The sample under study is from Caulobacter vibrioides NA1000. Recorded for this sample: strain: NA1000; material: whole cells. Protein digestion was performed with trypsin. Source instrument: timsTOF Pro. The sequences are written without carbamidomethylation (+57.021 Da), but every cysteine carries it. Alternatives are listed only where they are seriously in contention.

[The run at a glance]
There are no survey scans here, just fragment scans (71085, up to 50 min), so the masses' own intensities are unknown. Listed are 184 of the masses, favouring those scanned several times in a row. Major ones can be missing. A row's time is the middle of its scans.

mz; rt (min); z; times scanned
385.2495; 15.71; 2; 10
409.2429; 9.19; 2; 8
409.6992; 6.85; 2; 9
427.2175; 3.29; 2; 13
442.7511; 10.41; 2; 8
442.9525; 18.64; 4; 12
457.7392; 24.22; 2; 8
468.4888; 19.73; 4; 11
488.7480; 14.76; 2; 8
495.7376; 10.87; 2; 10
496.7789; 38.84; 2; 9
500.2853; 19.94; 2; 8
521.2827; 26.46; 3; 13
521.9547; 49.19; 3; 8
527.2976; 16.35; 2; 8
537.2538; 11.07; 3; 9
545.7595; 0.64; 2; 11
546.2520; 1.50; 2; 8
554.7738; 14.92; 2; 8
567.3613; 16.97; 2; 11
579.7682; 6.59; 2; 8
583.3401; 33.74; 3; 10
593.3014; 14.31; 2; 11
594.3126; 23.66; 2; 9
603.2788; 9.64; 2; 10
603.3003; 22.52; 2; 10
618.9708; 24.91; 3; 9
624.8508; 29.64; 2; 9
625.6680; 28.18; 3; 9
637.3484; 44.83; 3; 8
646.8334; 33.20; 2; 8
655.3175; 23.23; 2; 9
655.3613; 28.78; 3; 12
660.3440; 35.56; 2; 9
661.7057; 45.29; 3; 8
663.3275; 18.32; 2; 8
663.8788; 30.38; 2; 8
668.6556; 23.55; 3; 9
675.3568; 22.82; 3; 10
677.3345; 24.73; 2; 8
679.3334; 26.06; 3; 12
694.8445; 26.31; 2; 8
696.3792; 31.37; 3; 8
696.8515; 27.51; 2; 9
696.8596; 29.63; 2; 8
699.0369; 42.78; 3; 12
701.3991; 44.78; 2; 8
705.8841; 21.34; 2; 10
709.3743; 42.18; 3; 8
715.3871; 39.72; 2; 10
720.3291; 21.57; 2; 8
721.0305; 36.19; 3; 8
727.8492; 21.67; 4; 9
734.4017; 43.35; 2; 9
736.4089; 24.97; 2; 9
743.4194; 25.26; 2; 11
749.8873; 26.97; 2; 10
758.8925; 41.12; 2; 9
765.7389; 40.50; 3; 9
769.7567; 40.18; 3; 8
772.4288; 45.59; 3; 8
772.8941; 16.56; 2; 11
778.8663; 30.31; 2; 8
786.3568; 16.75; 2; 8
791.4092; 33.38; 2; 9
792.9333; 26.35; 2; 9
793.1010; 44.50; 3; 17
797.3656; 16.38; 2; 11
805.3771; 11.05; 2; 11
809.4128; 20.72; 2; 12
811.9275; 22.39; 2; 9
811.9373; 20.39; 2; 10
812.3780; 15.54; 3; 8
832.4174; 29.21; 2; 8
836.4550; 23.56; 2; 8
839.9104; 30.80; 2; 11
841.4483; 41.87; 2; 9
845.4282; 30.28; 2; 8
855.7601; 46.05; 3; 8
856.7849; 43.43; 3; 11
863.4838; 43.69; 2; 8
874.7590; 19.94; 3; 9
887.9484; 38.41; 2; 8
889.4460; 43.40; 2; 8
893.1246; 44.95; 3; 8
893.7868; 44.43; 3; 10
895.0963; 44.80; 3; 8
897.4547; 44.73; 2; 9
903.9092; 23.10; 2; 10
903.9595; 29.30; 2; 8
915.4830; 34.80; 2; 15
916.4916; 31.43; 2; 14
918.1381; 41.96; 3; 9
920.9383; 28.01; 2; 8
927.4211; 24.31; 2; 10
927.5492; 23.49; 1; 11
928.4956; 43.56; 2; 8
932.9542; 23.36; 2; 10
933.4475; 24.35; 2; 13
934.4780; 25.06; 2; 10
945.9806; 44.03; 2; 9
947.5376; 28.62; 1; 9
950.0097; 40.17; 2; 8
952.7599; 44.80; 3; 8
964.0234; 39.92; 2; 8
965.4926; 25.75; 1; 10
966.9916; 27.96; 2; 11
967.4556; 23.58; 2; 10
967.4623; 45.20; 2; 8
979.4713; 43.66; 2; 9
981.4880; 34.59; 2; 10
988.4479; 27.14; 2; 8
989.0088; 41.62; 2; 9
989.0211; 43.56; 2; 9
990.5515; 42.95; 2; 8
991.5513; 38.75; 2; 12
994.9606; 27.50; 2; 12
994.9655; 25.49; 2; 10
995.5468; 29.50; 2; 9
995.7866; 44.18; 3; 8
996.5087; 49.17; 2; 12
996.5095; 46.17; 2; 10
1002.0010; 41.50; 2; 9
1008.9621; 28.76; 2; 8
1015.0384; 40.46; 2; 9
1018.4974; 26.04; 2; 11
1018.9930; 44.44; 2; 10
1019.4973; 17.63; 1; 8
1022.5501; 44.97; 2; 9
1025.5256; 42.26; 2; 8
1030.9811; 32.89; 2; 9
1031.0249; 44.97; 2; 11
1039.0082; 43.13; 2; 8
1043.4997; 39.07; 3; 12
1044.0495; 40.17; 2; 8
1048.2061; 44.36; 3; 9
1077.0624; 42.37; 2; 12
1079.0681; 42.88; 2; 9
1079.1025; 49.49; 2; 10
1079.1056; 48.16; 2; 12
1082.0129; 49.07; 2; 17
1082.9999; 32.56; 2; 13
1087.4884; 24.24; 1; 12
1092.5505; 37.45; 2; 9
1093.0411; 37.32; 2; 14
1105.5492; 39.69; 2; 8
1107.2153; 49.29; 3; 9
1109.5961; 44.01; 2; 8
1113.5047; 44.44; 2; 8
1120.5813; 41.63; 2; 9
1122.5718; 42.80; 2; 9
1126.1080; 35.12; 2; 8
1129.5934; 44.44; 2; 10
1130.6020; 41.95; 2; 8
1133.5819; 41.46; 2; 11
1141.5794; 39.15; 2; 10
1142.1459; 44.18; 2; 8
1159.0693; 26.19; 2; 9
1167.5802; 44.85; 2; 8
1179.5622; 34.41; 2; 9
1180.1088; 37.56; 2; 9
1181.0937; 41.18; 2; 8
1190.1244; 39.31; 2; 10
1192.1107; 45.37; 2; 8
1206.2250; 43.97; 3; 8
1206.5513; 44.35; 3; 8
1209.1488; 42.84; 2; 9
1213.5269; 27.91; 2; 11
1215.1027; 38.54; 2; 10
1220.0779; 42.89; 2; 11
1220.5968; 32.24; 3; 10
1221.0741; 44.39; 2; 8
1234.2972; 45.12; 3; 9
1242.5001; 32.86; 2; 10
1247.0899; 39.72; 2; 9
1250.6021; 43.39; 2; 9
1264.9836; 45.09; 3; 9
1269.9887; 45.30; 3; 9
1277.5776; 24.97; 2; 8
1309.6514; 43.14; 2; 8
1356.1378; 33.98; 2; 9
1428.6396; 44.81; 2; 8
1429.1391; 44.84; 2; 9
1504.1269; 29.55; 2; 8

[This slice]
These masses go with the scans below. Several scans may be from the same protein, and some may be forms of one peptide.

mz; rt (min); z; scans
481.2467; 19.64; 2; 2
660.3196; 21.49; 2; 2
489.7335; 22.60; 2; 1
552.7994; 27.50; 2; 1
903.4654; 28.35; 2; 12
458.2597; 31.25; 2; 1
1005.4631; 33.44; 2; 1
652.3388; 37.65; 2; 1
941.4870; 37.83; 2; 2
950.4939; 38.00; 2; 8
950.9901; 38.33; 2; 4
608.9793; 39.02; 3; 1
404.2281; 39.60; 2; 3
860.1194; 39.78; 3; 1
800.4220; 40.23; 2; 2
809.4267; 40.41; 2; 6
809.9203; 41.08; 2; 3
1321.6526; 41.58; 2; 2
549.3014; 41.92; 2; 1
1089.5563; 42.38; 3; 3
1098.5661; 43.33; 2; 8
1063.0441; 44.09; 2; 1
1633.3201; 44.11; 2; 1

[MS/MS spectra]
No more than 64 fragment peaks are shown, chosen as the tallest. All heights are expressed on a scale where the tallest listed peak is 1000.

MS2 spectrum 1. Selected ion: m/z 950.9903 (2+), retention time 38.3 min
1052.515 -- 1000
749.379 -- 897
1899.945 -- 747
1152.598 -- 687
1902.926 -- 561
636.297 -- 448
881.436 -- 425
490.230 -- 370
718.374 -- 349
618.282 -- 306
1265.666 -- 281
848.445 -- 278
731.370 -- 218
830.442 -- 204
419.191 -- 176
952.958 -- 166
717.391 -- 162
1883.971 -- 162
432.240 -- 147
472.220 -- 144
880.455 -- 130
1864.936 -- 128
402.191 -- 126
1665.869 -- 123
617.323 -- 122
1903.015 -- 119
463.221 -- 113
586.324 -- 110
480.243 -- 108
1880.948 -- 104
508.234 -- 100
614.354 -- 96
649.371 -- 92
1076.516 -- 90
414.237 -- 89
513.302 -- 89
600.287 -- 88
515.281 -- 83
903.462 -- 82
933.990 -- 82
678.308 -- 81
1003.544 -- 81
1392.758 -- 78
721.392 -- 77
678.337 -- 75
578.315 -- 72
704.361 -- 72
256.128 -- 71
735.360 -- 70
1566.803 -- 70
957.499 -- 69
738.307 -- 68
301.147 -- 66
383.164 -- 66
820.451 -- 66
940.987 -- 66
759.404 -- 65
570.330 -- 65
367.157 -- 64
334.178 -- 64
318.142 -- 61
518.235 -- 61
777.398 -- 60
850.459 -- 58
Interpreted peaks: 301.15 internal-TAQ, 318.14 b3-H2O, 419.19 b4-H2O, 432.24 y4, 480.24 a5, 490.23 b5-H2O, 508.23 b5, 600.29 y6-NH3, 617.32 y6, 618.28 b6-H2O, 636.30 b6, 718.37 y7, 731.37 b7-H2O, 749.38 b7, 820.45 a8, 830.44 b8-H2O, 848.45 b8, 881.44 y8, 1152.60 y11, 1265.67 y12
Possible identities:
* AYTTAQLVTAYTNAN(+0.98)LGK (prob. 30%)
Protein: S-layer protein (rsaA, P35828), if the peptide is right

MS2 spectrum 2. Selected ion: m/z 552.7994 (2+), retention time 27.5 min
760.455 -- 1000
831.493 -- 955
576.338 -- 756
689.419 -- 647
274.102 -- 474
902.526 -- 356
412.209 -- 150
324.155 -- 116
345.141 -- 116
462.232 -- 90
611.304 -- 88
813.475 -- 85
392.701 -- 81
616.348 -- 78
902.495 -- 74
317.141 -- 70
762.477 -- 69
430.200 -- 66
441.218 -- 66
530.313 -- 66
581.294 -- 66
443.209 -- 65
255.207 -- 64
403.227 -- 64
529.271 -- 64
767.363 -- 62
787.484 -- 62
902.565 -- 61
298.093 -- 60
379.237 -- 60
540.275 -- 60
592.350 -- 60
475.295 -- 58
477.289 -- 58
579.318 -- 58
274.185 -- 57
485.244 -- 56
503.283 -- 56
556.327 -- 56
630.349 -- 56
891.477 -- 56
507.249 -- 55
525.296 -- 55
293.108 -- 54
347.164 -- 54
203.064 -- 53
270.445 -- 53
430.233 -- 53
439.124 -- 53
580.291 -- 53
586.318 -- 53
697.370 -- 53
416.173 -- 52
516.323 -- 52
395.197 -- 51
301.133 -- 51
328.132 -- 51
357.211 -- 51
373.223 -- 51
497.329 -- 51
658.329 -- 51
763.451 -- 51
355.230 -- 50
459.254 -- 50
Interpreted peaks: 203.06 b2, 274.10 b3, 345.14 b4, 357.21 internal-AALT, 416.17 b5, 475.30 y4, 529.27 b6, 576.34 y5, 689.42 y6, 760.46 y7, 813.48 y8-H2O, 831.49 y8, 902.53 y9
Possible identities:
* SDAAALTNTLK (prob. 99%)
Protein: S-layer protein (rsaA, P35828)

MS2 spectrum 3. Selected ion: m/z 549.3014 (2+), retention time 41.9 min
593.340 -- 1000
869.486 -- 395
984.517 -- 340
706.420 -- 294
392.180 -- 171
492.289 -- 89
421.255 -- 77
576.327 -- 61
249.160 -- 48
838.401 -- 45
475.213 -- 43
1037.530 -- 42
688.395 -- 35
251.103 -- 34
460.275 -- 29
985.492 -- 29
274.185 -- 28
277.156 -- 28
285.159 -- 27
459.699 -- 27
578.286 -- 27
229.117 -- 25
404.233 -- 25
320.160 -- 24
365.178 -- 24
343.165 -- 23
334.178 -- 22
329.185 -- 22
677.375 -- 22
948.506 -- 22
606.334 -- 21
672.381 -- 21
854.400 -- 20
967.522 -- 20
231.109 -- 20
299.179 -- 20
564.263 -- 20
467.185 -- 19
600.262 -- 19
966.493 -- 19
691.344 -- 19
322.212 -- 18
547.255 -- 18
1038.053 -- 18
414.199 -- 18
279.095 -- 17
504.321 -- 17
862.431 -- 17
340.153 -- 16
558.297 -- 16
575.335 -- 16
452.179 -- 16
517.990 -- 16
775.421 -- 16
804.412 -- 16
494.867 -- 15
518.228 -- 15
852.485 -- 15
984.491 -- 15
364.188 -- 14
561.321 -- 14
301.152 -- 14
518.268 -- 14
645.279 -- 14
Interpreted peaks: 229.12 b2, 249.16 internal-YL-CO, 251.10 internal-DY-CO, 274.19 y2, 277.16 internal-YL, 279.10 internal-DY, 320.16 internal-TAF, 364.19 a3, 392.18 b3, 404.23 y3-NH3, 421.26 y3, 492.29 y4, 575.34 y5-H2O, 593.34 y5, 706.42 y6, 869.49 y7, 966.49 y8-H2O, 984.52 y8
Possible identities:
* IDYLTAFVR (prob. 99%)
Protein: S-layer protein (rsaA, P35828)

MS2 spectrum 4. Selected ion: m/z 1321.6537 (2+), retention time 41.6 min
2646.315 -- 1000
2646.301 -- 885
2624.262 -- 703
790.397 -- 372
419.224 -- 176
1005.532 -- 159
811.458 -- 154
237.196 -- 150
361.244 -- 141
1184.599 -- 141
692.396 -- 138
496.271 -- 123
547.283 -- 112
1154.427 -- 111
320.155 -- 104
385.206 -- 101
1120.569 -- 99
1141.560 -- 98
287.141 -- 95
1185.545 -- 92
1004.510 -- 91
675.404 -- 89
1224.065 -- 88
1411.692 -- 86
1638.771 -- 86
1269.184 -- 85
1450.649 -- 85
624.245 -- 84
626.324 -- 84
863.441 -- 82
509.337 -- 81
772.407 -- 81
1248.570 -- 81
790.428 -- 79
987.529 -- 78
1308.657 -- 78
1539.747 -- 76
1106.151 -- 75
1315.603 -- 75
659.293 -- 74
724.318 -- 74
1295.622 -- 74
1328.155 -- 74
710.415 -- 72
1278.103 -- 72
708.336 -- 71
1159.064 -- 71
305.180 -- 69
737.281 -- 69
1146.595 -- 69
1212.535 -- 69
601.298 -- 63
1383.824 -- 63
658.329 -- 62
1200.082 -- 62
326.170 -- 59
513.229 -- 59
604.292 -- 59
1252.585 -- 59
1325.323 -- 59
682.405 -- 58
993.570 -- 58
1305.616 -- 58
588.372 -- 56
Interpreted peaks: 305.18 y3, 326.17 b3, 419.22 y4, 496.27 b5, 547.28 y6, 601.30 y7-NH3, 692.40 b7-H2O, 710.42 b7, 811.46 b8
Possible identities:
* PVEGLTITGNYTYTEAELAAGANTGK with an M+1 precursor (prob. 90%)
Protein: Vitamin B12 receptor (CCNA_01826, A0A0H3C7I0)

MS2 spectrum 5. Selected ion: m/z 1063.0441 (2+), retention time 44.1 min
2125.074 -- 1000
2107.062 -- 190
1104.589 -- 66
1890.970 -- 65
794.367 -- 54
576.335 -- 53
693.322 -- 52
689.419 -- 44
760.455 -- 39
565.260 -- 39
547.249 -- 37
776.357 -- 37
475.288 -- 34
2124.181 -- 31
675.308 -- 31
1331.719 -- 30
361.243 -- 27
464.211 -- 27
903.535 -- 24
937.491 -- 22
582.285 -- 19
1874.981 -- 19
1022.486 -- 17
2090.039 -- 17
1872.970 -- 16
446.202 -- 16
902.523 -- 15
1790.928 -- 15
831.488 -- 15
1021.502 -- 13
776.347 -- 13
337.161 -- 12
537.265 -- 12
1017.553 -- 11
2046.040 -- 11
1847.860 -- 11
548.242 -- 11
Compared with scan 2, the neutral mass is about 1020.49 Da heavier. Recurring here: scan 2's y4, y5, y6, y7, y8 and y9.
Interpreted peaks: 361.24 y3, 446.20 b4-H2O, 464.21 b4, 475.29 y4, 537.27 a5, 547.25 b5-H2O, 548.24 b5-NH3, 565.26 b5, 576.34 y5, 675.31 b6-H2O, 689.42 y6, 693.32 b6, 760.46 y7, 776.36 b7-H2O, 794.37 b7, 831.49 y8, 902.52 y9, 937.49 y19-NH3++, 1017.55 y10, 1021.50 b10, 1104.59 y11, 1331.72 y14, 1847.86 b19-H2O, 1872.97 y19-H2O, 1890.97 y19, 2125.07 precursor
Possible identities:
* YATQTQTGGLSDAAALTNTLK (prob. 99%)
Protein: S-layer protein (rsaA, P35828)

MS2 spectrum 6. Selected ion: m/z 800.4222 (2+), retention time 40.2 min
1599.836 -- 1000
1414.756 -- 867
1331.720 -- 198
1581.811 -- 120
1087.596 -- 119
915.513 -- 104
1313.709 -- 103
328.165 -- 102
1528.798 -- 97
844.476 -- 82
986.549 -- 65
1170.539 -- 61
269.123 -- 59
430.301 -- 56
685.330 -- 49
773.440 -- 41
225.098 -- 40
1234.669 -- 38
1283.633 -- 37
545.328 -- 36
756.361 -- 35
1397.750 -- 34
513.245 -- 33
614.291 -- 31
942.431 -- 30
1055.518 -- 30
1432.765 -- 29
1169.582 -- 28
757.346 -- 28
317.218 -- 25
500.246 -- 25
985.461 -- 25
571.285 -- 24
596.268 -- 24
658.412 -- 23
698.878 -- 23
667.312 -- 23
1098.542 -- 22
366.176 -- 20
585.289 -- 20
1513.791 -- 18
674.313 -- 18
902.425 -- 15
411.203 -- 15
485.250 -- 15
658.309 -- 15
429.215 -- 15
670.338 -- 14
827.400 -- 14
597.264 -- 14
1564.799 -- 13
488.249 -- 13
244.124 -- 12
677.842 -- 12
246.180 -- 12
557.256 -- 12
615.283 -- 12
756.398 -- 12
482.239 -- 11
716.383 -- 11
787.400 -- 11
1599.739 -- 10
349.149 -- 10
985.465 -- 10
Interpreted peaks: 246.18 y2, 269.12 b3, 317.22 y3, 328.17 internal-T(-18.01)PF, 349.15 b4-NH3, 366.18 b4, 429.22 internal-T(-18.01)PFT, 430.30 y4, 485.25 a5, 488.25 internal-PFTAA, 513.25 b5, 545.33 y5, 597.26 b6-NH3, 614.29 b6, 658.41 y6, 667.31 b7-H2O, 685.33 b7, 698.88 y14-H2O++, 756.36 b8, 773.44 y7, 827.40 b9, 844.48 y8, 915.51 y9, 942.43 b10, 986.55 y10, 1055.52 b11, 1087.60 y11, 1170.54 b12, 1234.67 y12, 1283.63 b13, 1313.71 y13-H2O, 1331.72 y13, 1414.76 y14, 1528.80 y15, 1599.84 precursor
Possible identities:
* ANT(-18.01)PFTAAADIDLAVK (prob. 80%)
Protein: S-layer protein (rsaA, P35828), if the peptide is right

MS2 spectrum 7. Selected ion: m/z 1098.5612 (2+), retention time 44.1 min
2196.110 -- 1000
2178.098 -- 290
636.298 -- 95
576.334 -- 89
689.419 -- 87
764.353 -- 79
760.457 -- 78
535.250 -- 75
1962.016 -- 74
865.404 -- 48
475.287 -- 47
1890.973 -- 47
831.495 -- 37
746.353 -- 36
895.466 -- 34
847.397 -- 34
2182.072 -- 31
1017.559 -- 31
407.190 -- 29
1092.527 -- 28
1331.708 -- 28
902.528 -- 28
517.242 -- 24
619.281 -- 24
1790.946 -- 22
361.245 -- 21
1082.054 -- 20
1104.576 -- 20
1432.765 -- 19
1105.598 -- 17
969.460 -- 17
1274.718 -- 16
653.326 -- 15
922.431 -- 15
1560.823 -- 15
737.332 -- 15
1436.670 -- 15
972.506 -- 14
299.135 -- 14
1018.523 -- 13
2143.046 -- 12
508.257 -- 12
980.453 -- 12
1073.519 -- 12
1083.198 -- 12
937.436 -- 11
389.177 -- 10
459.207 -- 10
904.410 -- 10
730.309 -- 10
Compared with scan 5, the neutral mass is about 71.03 Da heavier. The peaks in common include scan 5's y6, y7, y8, y9, y10, y11, y14 and y19. Shifted by that mass: that scan's b4 to 535.25 (b5 here), b5 to 636.30 (b6 here), b6 to 764.35 (b7 here), b7 to 865.40 (b8 here), b10 to 1092.53 (b11 here).
Interpreted peaks: 361.25 y3, 389.18 b4-H2O, 407.19 b4, 475.29 y4, 517.24 b5-H2O, 535.25 b5, 576.33 y5, 619.28 b6-NH3, 636.30 b6, 689.42 y6, 746.35 b7-H2O, 760.46 y7, 764.35 b7, 831.50 y8, 847.40 b8-H2O, 865.40 b8, 895.47 y18++, 902.53 y9, 904.41 b9-H2O, 922.43 b9, 972.51 y20-H2O++, 1017.56 y10, 1092.53 b11, 1104.58 y11, 1331.71 y14, 1432.77 y15, 1436.67 b15, 1560.82 y16, 1890.97 y19, 1962.02 y20, 2196.11 precursor
Possible identities:
* AYATQTQTGGLSDAAALTNTLK (prob. 99%)
Protein: S-layer protein (rsaA, P35828)

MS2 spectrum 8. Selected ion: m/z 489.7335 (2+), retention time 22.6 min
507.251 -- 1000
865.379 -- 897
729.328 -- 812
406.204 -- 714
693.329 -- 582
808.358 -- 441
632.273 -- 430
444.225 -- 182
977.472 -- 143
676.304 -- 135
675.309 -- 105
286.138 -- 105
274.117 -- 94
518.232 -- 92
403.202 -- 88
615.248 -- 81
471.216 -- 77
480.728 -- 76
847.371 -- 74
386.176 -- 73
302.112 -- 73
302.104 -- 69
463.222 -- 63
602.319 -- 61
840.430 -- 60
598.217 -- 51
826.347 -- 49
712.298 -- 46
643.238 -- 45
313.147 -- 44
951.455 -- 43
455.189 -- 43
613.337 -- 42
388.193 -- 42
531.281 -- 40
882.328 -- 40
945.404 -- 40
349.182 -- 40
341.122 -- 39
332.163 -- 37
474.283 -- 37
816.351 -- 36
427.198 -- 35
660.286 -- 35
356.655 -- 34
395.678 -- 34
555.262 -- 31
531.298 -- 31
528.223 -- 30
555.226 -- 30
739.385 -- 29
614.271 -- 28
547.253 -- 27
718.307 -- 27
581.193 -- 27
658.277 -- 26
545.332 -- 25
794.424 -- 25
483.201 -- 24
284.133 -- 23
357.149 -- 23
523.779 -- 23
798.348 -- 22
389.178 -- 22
Interpreted peaks: 274.12 internal-DW-CO, 286.14 b3, 302.11 internal-DW, 349.18 y3, 388.19 y4-H2O, 389.18 y4-NH3, 395.68 y7-H2O++, 406.20 y4, 480.73 precursor-H2O++, 507.25 y5, 676.30 y6-NH3, 693.33 y6, 808.36 y7, 847.37 y8-H2O, 865.38 y8
Possible identities:
* LGDWTGSSR (prob. 99%)
Protein: Stalk cross-band protein StpB (stpB, A0A0H3CAY8)

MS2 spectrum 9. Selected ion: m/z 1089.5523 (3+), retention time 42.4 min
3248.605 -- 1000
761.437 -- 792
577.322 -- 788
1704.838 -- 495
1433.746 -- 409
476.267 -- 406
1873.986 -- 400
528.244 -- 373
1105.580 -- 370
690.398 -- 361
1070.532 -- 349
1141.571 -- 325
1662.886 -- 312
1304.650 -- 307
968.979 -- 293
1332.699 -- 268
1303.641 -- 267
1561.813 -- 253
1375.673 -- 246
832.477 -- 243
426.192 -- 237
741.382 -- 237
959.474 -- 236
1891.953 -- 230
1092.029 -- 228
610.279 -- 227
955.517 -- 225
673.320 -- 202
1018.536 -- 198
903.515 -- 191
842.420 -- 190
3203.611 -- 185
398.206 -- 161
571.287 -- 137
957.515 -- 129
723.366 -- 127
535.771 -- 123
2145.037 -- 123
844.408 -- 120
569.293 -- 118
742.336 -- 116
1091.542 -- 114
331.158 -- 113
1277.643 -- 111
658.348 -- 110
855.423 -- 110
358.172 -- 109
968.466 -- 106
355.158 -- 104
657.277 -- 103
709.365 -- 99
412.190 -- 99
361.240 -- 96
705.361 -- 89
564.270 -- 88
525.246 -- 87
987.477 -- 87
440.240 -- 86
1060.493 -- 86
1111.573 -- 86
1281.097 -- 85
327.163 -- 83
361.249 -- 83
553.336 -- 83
Interpreted peaks: 327.16 a4, 331.16 internal-TQT, 355.16 b4, 358.17 internal-QTQ, 361.24 y3, 398.21 a5, 426.19 b5, 476.27 y4, 577.32 y5, 610.28 b7-H2O, 658.35 y14-NH3++, 690.40 y6, 723.37 b8-H2O, 741.38 b8, 761.44 y7, 832.48 y8, 842.42 b9, 903.52 y9, 955.52 b10, 1018.54 y10, 1070.53 b11, 1105.58 y11, 1141.57 b12, 1304.65 b13, 1332.70 y14, 1375.67 b14, 1433.75 y15, 1561.81 y16, 1662.89 y17, 1873.99 y19-H2O, 1891.95 y19, 2145.04 b22-NH3
Possible identities:
* APDAATTLTLDAYATQTQTGGLSDAAALTN(+0.98)TLK (prob. 98%)
Protein: S-layer protein (rsaA, P35828)

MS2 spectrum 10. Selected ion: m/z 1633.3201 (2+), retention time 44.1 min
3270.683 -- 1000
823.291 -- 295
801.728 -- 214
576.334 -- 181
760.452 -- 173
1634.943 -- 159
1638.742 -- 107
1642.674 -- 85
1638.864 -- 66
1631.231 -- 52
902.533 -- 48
Relative to scan 7, the neutral mass is about 1069.52 Da heavier. Recurring here: scan 7's y5, y7 and y9.
Interpreted peaks: 576.33 y5, 760.45 y7, 902.53 y9
Possible identities:
* APDAATTLTLDAYATQTQTGGLSDAAALTNTLK (prob. 60%)
Protein: S-layer protein (rsaA, P35828), if the peptide is right

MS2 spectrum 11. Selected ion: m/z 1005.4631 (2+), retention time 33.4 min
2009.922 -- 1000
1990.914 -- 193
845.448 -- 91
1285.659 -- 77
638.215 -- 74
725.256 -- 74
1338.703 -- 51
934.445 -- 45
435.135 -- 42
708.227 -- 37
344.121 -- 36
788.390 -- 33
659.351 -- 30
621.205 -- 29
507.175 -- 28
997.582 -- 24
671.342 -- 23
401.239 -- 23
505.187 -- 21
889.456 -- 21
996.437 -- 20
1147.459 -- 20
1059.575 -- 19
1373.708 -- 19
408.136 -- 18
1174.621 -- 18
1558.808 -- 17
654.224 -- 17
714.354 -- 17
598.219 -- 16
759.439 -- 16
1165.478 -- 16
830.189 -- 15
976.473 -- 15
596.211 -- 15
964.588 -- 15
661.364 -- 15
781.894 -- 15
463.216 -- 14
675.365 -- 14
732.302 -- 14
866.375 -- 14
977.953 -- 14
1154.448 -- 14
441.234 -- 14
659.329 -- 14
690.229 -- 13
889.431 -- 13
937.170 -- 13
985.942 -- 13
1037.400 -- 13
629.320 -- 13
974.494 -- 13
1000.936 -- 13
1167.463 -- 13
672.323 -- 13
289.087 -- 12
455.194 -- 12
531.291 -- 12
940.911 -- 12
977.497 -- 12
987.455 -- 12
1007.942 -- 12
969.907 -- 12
Interpreted peaks: 401.24 internal-TLSV, 435.14 b3-NH3, 441.23 internal-PETL, 505.19 b4-H2O, 531.29 y5, 621.21 b5-NH3, 638.22 b5, 659.35 y6, 708.23 b6-NH3, 725.26 b6, 845.45 y8, 1059.58 y10, 1147.46 b10-H2O, 1165.48 b10, 1285.66 y12, 2009.92 precursor
Possible identities:
* QCYADSPETLSVQDGALR (prob. 90%)
Protein: Glucan endo-1,3-beta-glucosidase (CCNA_00384, A0A0H3C3G8)

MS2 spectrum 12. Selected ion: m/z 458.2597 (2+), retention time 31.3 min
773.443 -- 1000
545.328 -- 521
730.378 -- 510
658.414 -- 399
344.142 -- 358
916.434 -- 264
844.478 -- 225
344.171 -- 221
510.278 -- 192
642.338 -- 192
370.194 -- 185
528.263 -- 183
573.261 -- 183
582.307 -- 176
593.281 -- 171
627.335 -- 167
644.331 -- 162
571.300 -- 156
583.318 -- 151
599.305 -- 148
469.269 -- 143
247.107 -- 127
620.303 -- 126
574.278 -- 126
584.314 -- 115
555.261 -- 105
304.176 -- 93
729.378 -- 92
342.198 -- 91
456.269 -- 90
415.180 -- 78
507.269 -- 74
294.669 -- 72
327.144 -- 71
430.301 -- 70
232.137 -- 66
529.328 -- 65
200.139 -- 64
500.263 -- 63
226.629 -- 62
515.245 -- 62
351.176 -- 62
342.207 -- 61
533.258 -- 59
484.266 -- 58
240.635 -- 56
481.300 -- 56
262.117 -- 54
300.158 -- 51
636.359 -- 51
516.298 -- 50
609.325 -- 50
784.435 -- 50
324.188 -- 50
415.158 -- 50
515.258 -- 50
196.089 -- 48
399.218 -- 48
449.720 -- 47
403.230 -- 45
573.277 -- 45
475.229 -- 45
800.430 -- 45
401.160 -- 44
Interpreted peaks: 300.16 internal-ADI, 415.18 internal-ADID, 430.30 y4, 545.33 y5, 599.31 b6, 658.41 y6, 773.44 y7, 844.48 y8
Possible identities:
* AADIDLAVK (prob. 99%)
Protein: S-layer protein (rsaA, P35828)

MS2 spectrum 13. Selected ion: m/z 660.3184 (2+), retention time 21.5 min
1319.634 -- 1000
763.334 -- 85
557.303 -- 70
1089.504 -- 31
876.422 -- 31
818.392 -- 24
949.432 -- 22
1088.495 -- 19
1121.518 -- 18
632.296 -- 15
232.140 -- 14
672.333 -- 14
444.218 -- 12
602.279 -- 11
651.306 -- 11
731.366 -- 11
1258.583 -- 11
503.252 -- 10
Interpreted peaks: 232.14 y2, 444.22 y4, 557.30 y5, 672.33 y6, 763.33 b6, 876.42 b7, 949.43 y8, 1088.50 b9, 1319.63 precursor
Possible identities:
* VRDNYDLPDGR (prob. 99%)
Protein: Putative phosphoribosylaminoimidazole-succinocarboxamide synthase 2 (purC2, Q9A3G2)

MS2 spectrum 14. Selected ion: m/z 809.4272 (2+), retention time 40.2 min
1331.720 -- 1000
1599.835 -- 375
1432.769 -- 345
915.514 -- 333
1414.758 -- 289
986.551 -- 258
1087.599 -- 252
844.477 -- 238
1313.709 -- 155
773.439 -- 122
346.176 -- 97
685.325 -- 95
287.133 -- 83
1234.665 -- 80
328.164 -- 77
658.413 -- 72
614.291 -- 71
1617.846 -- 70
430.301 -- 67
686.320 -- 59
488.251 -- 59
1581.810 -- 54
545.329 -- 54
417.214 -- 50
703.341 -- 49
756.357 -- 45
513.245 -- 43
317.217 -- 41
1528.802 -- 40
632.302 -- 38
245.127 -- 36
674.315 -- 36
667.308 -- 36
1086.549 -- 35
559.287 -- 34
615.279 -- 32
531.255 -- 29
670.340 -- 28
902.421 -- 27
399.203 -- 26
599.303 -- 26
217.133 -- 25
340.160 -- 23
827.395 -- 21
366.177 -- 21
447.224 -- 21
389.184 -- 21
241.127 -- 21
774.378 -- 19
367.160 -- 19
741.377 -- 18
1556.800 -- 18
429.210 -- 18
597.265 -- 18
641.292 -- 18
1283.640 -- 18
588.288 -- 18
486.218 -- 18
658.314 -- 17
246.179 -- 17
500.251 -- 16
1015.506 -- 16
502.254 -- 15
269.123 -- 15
Compared with scan 12, the neutral mass is about 702.33 Da heavier. Shared peaks include that scan's y4, y5, y6, y7 and y8.
Interpreted peaks: 217.13 internal-PF-CO, 245.13 internal-PF, 246.18 y2, 269.12 b3-H2O, 287.13 b3, 317.22 y3, 328.16 internal-TPF-H2O, 346.18 internal-TPF, 366.18 b4-H2O, 367.16 b4-NH3, 417.21 internal-PFTA, 430.30 y4, 447.22 internal-TPFT, 488.25 internal-PFTAA, 513.25 b5-H2O, 531.26 b5, 545.33 y5, 559.29 internal-PFTAAA, 614.29 b6-H2O, 615.28 b6-NH3, 632.30 b6, 658.41 y6, 685.33 b7-H2O, 686.32 b7-NH3, 703.34 b7, 773.44 y7, 774.38 b8, 844.48 y8, 915.51 y9, 986.55 y10, 1087.60 y11, 1234.67 y12, 1313.71 y13-H2O, 1331.72 y13, 1414.76 y14-H2O, 1432.77 y14, 1528.80 y15-H2O, 1617.85 precursor
Possible identities:
* ANTPFTAAADIDLAVK (prob. 99%)
Protein: S-layer protein (rsaA, P35828)

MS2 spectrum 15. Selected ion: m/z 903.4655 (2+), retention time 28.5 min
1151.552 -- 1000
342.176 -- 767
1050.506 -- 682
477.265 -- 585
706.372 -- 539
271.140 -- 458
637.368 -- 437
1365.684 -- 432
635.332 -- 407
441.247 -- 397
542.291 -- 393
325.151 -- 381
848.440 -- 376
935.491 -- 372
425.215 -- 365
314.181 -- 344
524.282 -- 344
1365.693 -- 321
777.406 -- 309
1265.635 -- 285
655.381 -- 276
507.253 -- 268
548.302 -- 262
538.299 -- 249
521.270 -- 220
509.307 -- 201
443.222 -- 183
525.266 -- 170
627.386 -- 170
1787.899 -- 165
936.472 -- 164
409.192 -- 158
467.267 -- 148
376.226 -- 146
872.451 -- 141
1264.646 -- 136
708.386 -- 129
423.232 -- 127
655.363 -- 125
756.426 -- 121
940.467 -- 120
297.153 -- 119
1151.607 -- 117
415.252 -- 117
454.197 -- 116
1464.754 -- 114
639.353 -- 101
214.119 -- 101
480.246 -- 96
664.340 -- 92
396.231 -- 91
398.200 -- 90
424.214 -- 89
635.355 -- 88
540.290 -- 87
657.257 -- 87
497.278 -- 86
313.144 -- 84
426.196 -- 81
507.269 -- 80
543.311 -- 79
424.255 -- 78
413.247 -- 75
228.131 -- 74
Interpreted peaks: 214.12 b2, 271.14 b3, 314.18 a4, 325.15 b4-NH3, 342.18 b4, 376.23 y4, 415.25 internal-VTIT, 423.23 b5-H2O, 424.21 b5-NH3, 441.25 b5, 477.27 y5, 524.28 b6-H2O, 525.27 b6-NH3, 542.29 b6, 548.30 y6, 627.39 a7, 635.33 y7, 637.37 b7-H2O, 655.38 b7, 706.37 y8, 756.43 b8, 777.41 y9, 848.44 y10, 935.49 y11, 940.47 b10-H2O, 1050.51 y12, 1151.55 y13, 1264.65 y14, 1365.68 y15, 1464.75 y16
Possible identities:
* VNGAVTITDSAAASATTAGK (prob. 98%)
Protein: S-layer protein (rsaA, P35828)

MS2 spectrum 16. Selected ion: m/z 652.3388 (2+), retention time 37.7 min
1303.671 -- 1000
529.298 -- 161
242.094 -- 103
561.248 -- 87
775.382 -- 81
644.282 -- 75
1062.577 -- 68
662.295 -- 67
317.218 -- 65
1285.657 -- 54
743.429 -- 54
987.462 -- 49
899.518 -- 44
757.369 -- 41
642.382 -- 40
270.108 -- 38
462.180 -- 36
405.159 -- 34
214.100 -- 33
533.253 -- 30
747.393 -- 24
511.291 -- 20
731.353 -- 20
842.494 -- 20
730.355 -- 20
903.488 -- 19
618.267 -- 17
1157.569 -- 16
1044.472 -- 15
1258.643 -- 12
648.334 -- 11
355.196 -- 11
Interpreted peaks: no assignments
Possible identities: no reliable match

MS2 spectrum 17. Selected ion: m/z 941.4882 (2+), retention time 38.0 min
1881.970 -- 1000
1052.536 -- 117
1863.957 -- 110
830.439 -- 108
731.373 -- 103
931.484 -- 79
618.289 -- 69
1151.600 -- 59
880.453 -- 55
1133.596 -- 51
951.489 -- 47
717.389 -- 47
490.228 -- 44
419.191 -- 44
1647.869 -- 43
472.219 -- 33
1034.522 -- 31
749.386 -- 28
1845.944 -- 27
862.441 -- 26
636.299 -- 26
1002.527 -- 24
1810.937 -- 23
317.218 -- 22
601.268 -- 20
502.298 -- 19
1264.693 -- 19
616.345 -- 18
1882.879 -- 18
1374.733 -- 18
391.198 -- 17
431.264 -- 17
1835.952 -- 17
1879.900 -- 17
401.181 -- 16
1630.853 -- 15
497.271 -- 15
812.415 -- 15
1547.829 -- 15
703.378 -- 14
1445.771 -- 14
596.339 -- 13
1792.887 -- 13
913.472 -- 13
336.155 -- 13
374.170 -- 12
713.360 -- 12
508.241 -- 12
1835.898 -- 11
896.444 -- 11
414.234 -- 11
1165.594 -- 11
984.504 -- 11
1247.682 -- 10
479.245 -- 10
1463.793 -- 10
Interpreted peaks: 317.22 y3, 336.16 b3, 391.20 a4, 401.18 b4-H2O, 414.23 y4-NH3, 419.19 b4, 431.26 y4, 472.22 b5-H2O, 490.23 b5, 502.30 y5, 601.27 b6-NH3, 616.35 y6, 618.29 b6, 703.38 a7, 713.36 b7-H2O, 717.39 y7, 731.37 b7, 830.44 b8, 862.44 y8-H2O, 880.45 y8, 913.47 b9-H2O, 931.48 b9, 951.49 y9, 984.50 b10-H2O, 1002.53 b10, 1034.52 y10-H2O, 1052.54 y10, 1133.60 y11-H2O, 1151.60 y11, 1165.59 b11, 1264.69 y12, 1374.73 y13-H2O, 1445.77 y14-H2O, 1463.79 y14, 1630.85 y16-NH3, 1647.87 y16, 1810.94 y17, 1881.97 precursor
Possible identities:
* AYTT(-18.01)AQLVTAYTNANLGK (prob. 85%)
* AYT(-18.01)TAQLVTAYTNANLGK (prob. 5%)
Positional isomers that this scan does not fully resolve.
Protein: S-layer protein (rsaA, P35828)

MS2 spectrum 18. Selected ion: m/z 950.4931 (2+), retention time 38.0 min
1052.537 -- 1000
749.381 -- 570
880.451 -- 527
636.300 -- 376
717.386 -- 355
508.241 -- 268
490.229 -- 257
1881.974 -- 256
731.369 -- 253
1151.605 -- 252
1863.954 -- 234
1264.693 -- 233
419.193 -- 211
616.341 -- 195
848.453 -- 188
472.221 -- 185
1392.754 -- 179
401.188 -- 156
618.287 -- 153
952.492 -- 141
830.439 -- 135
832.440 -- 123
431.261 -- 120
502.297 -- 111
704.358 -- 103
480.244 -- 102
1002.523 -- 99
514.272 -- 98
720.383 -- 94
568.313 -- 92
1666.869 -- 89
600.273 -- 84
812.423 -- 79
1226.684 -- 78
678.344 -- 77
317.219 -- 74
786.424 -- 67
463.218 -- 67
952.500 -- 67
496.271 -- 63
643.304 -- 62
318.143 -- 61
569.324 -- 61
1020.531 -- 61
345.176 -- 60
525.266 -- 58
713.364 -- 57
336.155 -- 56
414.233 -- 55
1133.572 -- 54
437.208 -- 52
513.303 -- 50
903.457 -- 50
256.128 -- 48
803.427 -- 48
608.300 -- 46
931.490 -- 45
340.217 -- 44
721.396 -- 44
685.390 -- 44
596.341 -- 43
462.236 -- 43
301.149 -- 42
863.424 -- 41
Against scan 17, this peptide measures about 18.01 Da heavier. Shared peaks include scan 17's y4, y5, y6, y7, y8, y10, y11 and y12. Moved by the same mass: that scan's b4 to 437.21, b5 to 508.24, b6 to 636.30, b7 to 749.38, b8 to 848.45.
Interpreted peaks: 301.15 internal-TAQ, 317.22 y3, 318.14 b3-H2O, 336.16 b3, 414.23 y4-NH3, 419.19 b4-H2O, 431.26 y4, 437.21 b4, 480.24 a5, 490.23 b5-H2O, 502.30 y5, 508.24 b5, 608.30 a6, 616.34 y6, 618.29 b6-H2O, 636.30 b6, 717.39 y7, 731.37 b7-H2O, 749.38 b7, 830.44 b8-H2O, 848.45 b8, 863.42 y8-NH3, 880.45 y8, 931.49 b9-H2O, 1002.52 b10-H2O, 1020.53 b10, 1052.54 y10, 1151.61 y11, 1264.69 y12, 1392.75 y13
Possible identities:
* AYTTAQLVTAYTNANLGK (prob. 99%)
Protein: S-layer protein (rsaA, P35828)

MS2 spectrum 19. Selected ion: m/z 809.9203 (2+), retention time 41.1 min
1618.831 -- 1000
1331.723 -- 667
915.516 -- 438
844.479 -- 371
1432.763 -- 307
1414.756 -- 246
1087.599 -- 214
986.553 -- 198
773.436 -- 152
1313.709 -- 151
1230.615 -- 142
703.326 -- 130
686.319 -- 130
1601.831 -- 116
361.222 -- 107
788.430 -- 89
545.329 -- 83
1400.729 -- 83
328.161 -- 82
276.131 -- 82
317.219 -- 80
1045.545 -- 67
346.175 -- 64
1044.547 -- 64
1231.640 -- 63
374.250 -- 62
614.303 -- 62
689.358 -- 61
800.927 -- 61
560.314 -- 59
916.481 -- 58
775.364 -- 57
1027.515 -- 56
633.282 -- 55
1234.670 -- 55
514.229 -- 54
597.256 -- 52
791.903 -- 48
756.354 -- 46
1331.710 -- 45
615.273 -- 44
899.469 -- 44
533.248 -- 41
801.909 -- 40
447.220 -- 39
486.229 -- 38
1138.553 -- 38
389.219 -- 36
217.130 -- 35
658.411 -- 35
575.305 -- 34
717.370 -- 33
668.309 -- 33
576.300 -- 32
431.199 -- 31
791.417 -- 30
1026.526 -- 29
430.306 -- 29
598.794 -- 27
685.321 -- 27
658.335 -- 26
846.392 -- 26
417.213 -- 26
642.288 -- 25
Relative to scan 14, the neutral mass is about 0.99 Da heavier. Recurring here: scan 14's y7, y8, y9, y10, y11, y12, y13 and y14. Shifted by that mass: that scan's b6 to 633.28, b8 to 775.36.
Interpreted peaks: 317.22 y3, 346.18 internal-TPF, 417.21 internal-PFTA, 430.31 y4, 514.23 b5-H2O, 545.33 y5, 615.27 b6-H2O, 633.28 b6, 658.41 y6, 686.32 b7-H2O, 773.44 y7, 775.36 b8, 844.48 y8, 846.39 b9, 915.52 y9, 986.55 y10, 1087.60 y11, 1234.67 y12, 1313.71 y13-H2O, 1331.72 y13, 1414.76 y14-H2O, 1432.76 y14, 1618.83 precursor
Possible identities:
* AN(+0.98)TPFTAAADIDLAVK (prob. 95%)
Protein: S-layer protein (rsaA, P35828)

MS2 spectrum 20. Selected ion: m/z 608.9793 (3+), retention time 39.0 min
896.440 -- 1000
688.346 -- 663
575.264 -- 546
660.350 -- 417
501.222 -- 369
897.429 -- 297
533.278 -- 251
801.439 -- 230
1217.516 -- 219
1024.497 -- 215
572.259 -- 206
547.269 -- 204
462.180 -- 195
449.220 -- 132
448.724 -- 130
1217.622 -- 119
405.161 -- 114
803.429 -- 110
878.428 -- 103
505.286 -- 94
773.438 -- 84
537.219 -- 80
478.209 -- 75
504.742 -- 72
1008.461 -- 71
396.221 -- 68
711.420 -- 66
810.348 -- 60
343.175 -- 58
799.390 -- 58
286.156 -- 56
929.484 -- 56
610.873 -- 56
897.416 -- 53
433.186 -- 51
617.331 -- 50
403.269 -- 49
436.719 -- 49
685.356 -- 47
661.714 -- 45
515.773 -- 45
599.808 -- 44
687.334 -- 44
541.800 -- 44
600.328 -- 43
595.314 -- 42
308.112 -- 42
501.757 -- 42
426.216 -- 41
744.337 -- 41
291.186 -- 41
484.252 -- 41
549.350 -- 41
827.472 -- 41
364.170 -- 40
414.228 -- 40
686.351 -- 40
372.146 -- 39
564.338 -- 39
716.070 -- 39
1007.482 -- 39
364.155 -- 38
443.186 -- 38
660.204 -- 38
Interpreted peaks: 343.18 y6++, 364.17 y3, 396.22 internal-PNLA, 405.16 b3, 448.72 y8++, 462.18 b4, 478.21 internal-CFGL, 501.22 y4, 547.27 a5, 572.26 y5, 575.26 b5, 617.33 y11-NH3++, 660.35 a6, 685.36 y6, 688.35 b6, 773.44 a7, 799.39 y7, 801.44 b7, 896.44 y8, 929.48 b8, 1007.48 y9-NH3, 1024.50 y9
Possible identities:
* PCFGLLLQPNLAHGCK (prob. 99%)
Protein: Stalk cross-band protein StpB (stpB, A0A0H3CAY8)

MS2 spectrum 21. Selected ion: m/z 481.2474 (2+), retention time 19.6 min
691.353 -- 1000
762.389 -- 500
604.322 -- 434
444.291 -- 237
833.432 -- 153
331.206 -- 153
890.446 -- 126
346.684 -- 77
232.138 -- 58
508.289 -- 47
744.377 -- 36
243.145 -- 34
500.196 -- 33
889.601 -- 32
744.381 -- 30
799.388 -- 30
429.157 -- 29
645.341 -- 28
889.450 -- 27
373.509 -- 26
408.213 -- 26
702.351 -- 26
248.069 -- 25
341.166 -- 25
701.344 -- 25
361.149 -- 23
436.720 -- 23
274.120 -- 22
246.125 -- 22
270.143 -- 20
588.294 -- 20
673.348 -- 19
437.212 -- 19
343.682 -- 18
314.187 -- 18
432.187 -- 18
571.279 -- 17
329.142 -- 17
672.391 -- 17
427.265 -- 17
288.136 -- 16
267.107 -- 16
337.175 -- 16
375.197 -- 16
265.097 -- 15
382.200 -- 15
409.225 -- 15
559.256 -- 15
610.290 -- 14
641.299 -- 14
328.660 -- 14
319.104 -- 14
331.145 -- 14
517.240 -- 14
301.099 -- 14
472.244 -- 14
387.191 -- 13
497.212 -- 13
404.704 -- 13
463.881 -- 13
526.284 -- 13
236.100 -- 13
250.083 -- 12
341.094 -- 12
Interpreted peaks: 232.14 y2, 246.13 internal-CI-CO, 248.07 internal-SC, 274.12 internal-CI, 319.10 internal-ASC, 331.21 y3, 337.18 y6-H2O++, 408.21 y8-H2O++, 427.27 y4-NH3, 432.19 internal-ASCI, 436.72 y9-H2O++, 437.21 y9-NH3++, 444.29 y4, 472.24 precursor-H2O++, 500.20 b6-H2O, 604.32 y5, 673.35 y6-H2O, 691.35 y6, 744.38 y7-H2O, 762.39 y7, 833.43 y8, 890.45 y9
Possible identities:
* AGAASCIVGR (prob. 99%)
Protein: Stalk cross-band protein StpB (stpB, A0A0H3CAY8)

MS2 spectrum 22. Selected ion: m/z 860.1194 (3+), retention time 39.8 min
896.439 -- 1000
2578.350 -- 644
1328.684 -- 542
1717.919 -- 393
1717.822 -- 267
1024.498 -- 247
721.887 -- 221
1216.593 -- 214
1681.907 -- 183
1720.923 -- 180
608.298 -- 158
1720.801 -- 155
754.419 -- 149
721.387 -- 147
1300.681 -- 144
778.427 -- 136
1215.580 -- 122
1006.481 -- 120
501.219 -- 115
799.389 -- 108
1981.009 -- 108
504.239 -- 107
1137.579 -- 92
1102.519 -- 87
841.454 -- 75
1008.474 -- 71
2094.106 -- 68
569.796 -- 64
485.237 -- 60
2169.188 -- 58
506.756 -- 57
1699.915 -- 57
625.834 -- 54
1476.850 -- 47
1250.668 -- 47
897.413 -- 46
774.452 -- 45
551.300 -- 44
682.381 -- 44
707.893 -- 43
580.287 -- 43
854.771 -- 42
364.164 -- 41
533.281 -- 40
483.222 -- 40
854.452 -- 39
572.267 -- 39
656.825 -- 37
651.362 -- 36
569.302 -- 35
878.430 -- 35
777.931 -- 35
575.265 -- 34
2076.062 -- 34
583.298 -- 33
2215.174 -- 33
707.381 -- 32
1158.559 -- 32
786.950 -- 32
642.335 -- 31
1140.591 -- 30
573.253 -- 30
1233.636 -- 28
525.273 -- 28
Relative to scan 20, the neutral mass is about 753.42 Da heavier. Shared peaks include scan 20's y3, y4, y5, y7, y8 and y9. Shifted by that mass: that scan's b3 to 1158.56 (b9 here), b4 to 1215.58 (b10 here), b5 to 1328.68 (b11 here).
Interpreted peaks: 364.16 y3, 485.24 b4, 501.22 y4, 504.24 y9-NH3++, 533.28 internal-PNLAH, 569.30 y10++, 572.27 y5, 575.27 internal-PCFGL, 608.30 b10++, 625.83 y11++, 682.38 y12++, 721.39 b12++, 721.89 b12++ iso1, 754.42 b6, 777.93 b13++, 799.39 y7, 854.45 precursor-NH3+++, 896.44 y8, 1024.50 y9, 1137.58 y10, 1158.56 b9, 1215.58 b10, 1233.64 y11-NH3, 1250.67 y11, 1300.68 a11, 1328.68 b11, 1981.01 y17, 2094.11 y18, 2215.17 b19, 2578.35 precursor
Possible identities:
* IDQQIRPCFGLLLQPNLAHGCK (prob. 99%)
Protein: Stalk cross-band protein StpB (stpB, A0A0H3CAY8)

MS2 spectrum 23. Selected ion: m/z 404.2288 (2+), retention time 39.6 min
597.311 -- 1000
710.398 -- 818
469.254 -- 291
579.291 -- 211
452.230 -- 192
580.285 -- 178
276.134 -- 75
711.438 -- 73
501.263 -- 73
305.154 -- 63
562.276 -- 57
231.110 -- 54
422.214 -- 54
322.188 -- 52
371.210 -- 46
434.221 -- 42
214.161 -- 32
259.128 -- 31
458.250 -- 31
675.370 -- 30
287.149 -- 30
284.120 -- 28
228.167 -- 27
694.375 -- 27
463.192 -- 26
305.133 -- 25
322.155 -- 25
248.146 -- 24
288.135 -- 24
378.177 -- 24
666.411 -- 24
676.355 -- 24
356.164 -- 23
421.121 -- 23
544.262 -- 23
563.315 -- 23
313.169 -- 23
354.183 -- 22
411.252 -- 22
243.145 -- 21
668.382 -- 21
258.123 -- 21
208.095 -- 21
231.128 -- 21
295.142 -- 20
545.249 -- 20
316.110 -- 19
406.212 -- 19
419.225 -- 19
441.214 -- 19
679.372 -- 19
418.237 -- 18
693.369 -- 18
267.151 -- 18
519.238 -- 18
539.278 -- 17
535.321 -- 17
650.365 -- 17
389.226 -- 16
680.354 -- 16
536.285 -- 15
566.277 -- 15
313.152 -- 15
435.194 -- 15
Interpreted peaks: no assignments
Possible identities: no reliable match

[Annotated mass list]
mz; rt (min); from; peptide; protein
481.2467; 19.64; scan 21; AGAASCIVGR; stpB
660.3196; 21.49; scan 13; VRDNYDLPDGR; purC2
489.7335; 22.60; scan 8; LGDWTGSSR; stpB
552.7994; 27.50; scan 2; SDAAALTNTLK; rsaA
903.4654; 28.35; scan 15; VNGAVTITDSAAASATTAGK; rsaA
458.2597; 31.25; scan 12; AADIDLAVK; rsaA
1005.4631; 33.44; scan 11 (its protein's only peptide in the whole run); QCYADSPETLSVQDGALR; Glucan endo-1,3-beta-glucosidase (A0A0H3C3G8) (rests on one peptide)
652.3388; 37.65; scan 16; unassigned; -
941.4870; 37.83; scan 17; AYTT(-18.01)AQLVTAYTNANLGK (site uncertain); rsaA
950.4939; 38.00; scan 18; AYTTAQLVTAYTNANLGK; rsaA
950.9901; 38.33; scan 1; AYTTAQLVTAYTNAN(+0.98)LGK (only a guess); rsaA, if the peptide is right
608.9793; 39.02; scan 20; PCFGLLLQPNLAHGCK; stpB
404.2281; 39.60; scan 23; unassigned; -
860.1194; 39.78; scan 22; IDQQIRPCFGLLLQPNLAHGCK; stpB
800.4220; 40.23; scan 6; ANT(-18.01)PFTAAADIDLAVK (uncertain); rsaA, if the peptide is right
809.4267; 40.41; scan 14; ANTPFTAAADIDLAVK; rsaA
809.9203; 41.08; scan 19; AN(+0.98)TPFTAAADIDLAVK; rsaA
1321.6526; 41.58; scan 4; PVEGLTITGNYTYTEAELAAGANTGK with an M+1 precursor; Vitamin B12 receptor (A0A0H3C7I0)
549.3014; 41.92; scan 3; IDYLTAFVR; rsaA
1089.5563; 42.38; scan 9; APDAATTLTLDAYATQTQTGGLSDAAALTN(+0.98)TLK; rsaA
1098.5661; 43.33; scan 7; AYATQTQTGGLSDAAALTNTLK; rsaA
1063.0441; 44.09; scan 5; YATQTQTGGLSDAAALTNTLK; rsaA
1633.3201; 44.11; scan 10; APDAATTLTLDAYATQTQTGGLSDAAALTNTLK (uncertain); rsaA, if the peptide is right

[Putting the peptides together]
- Scans 2, 3, 5, 7, 9, 12, 14, 15, 17, 18 and 19: 9 peptides of S-layer protein (rsaA, P35828). These scans cover residues 2-52, 169-193 and 475-494 of its 1026 residues. Scans 1, 6 and 10 may belong here too.
- Scans 8, 20, 21 and 22: 4 peptides of Stalk cross-band protein StpB (stpB, A0A0H3CAY8). These scans cover residues 35-56, 181-190 and 271-279 of its 474 residues.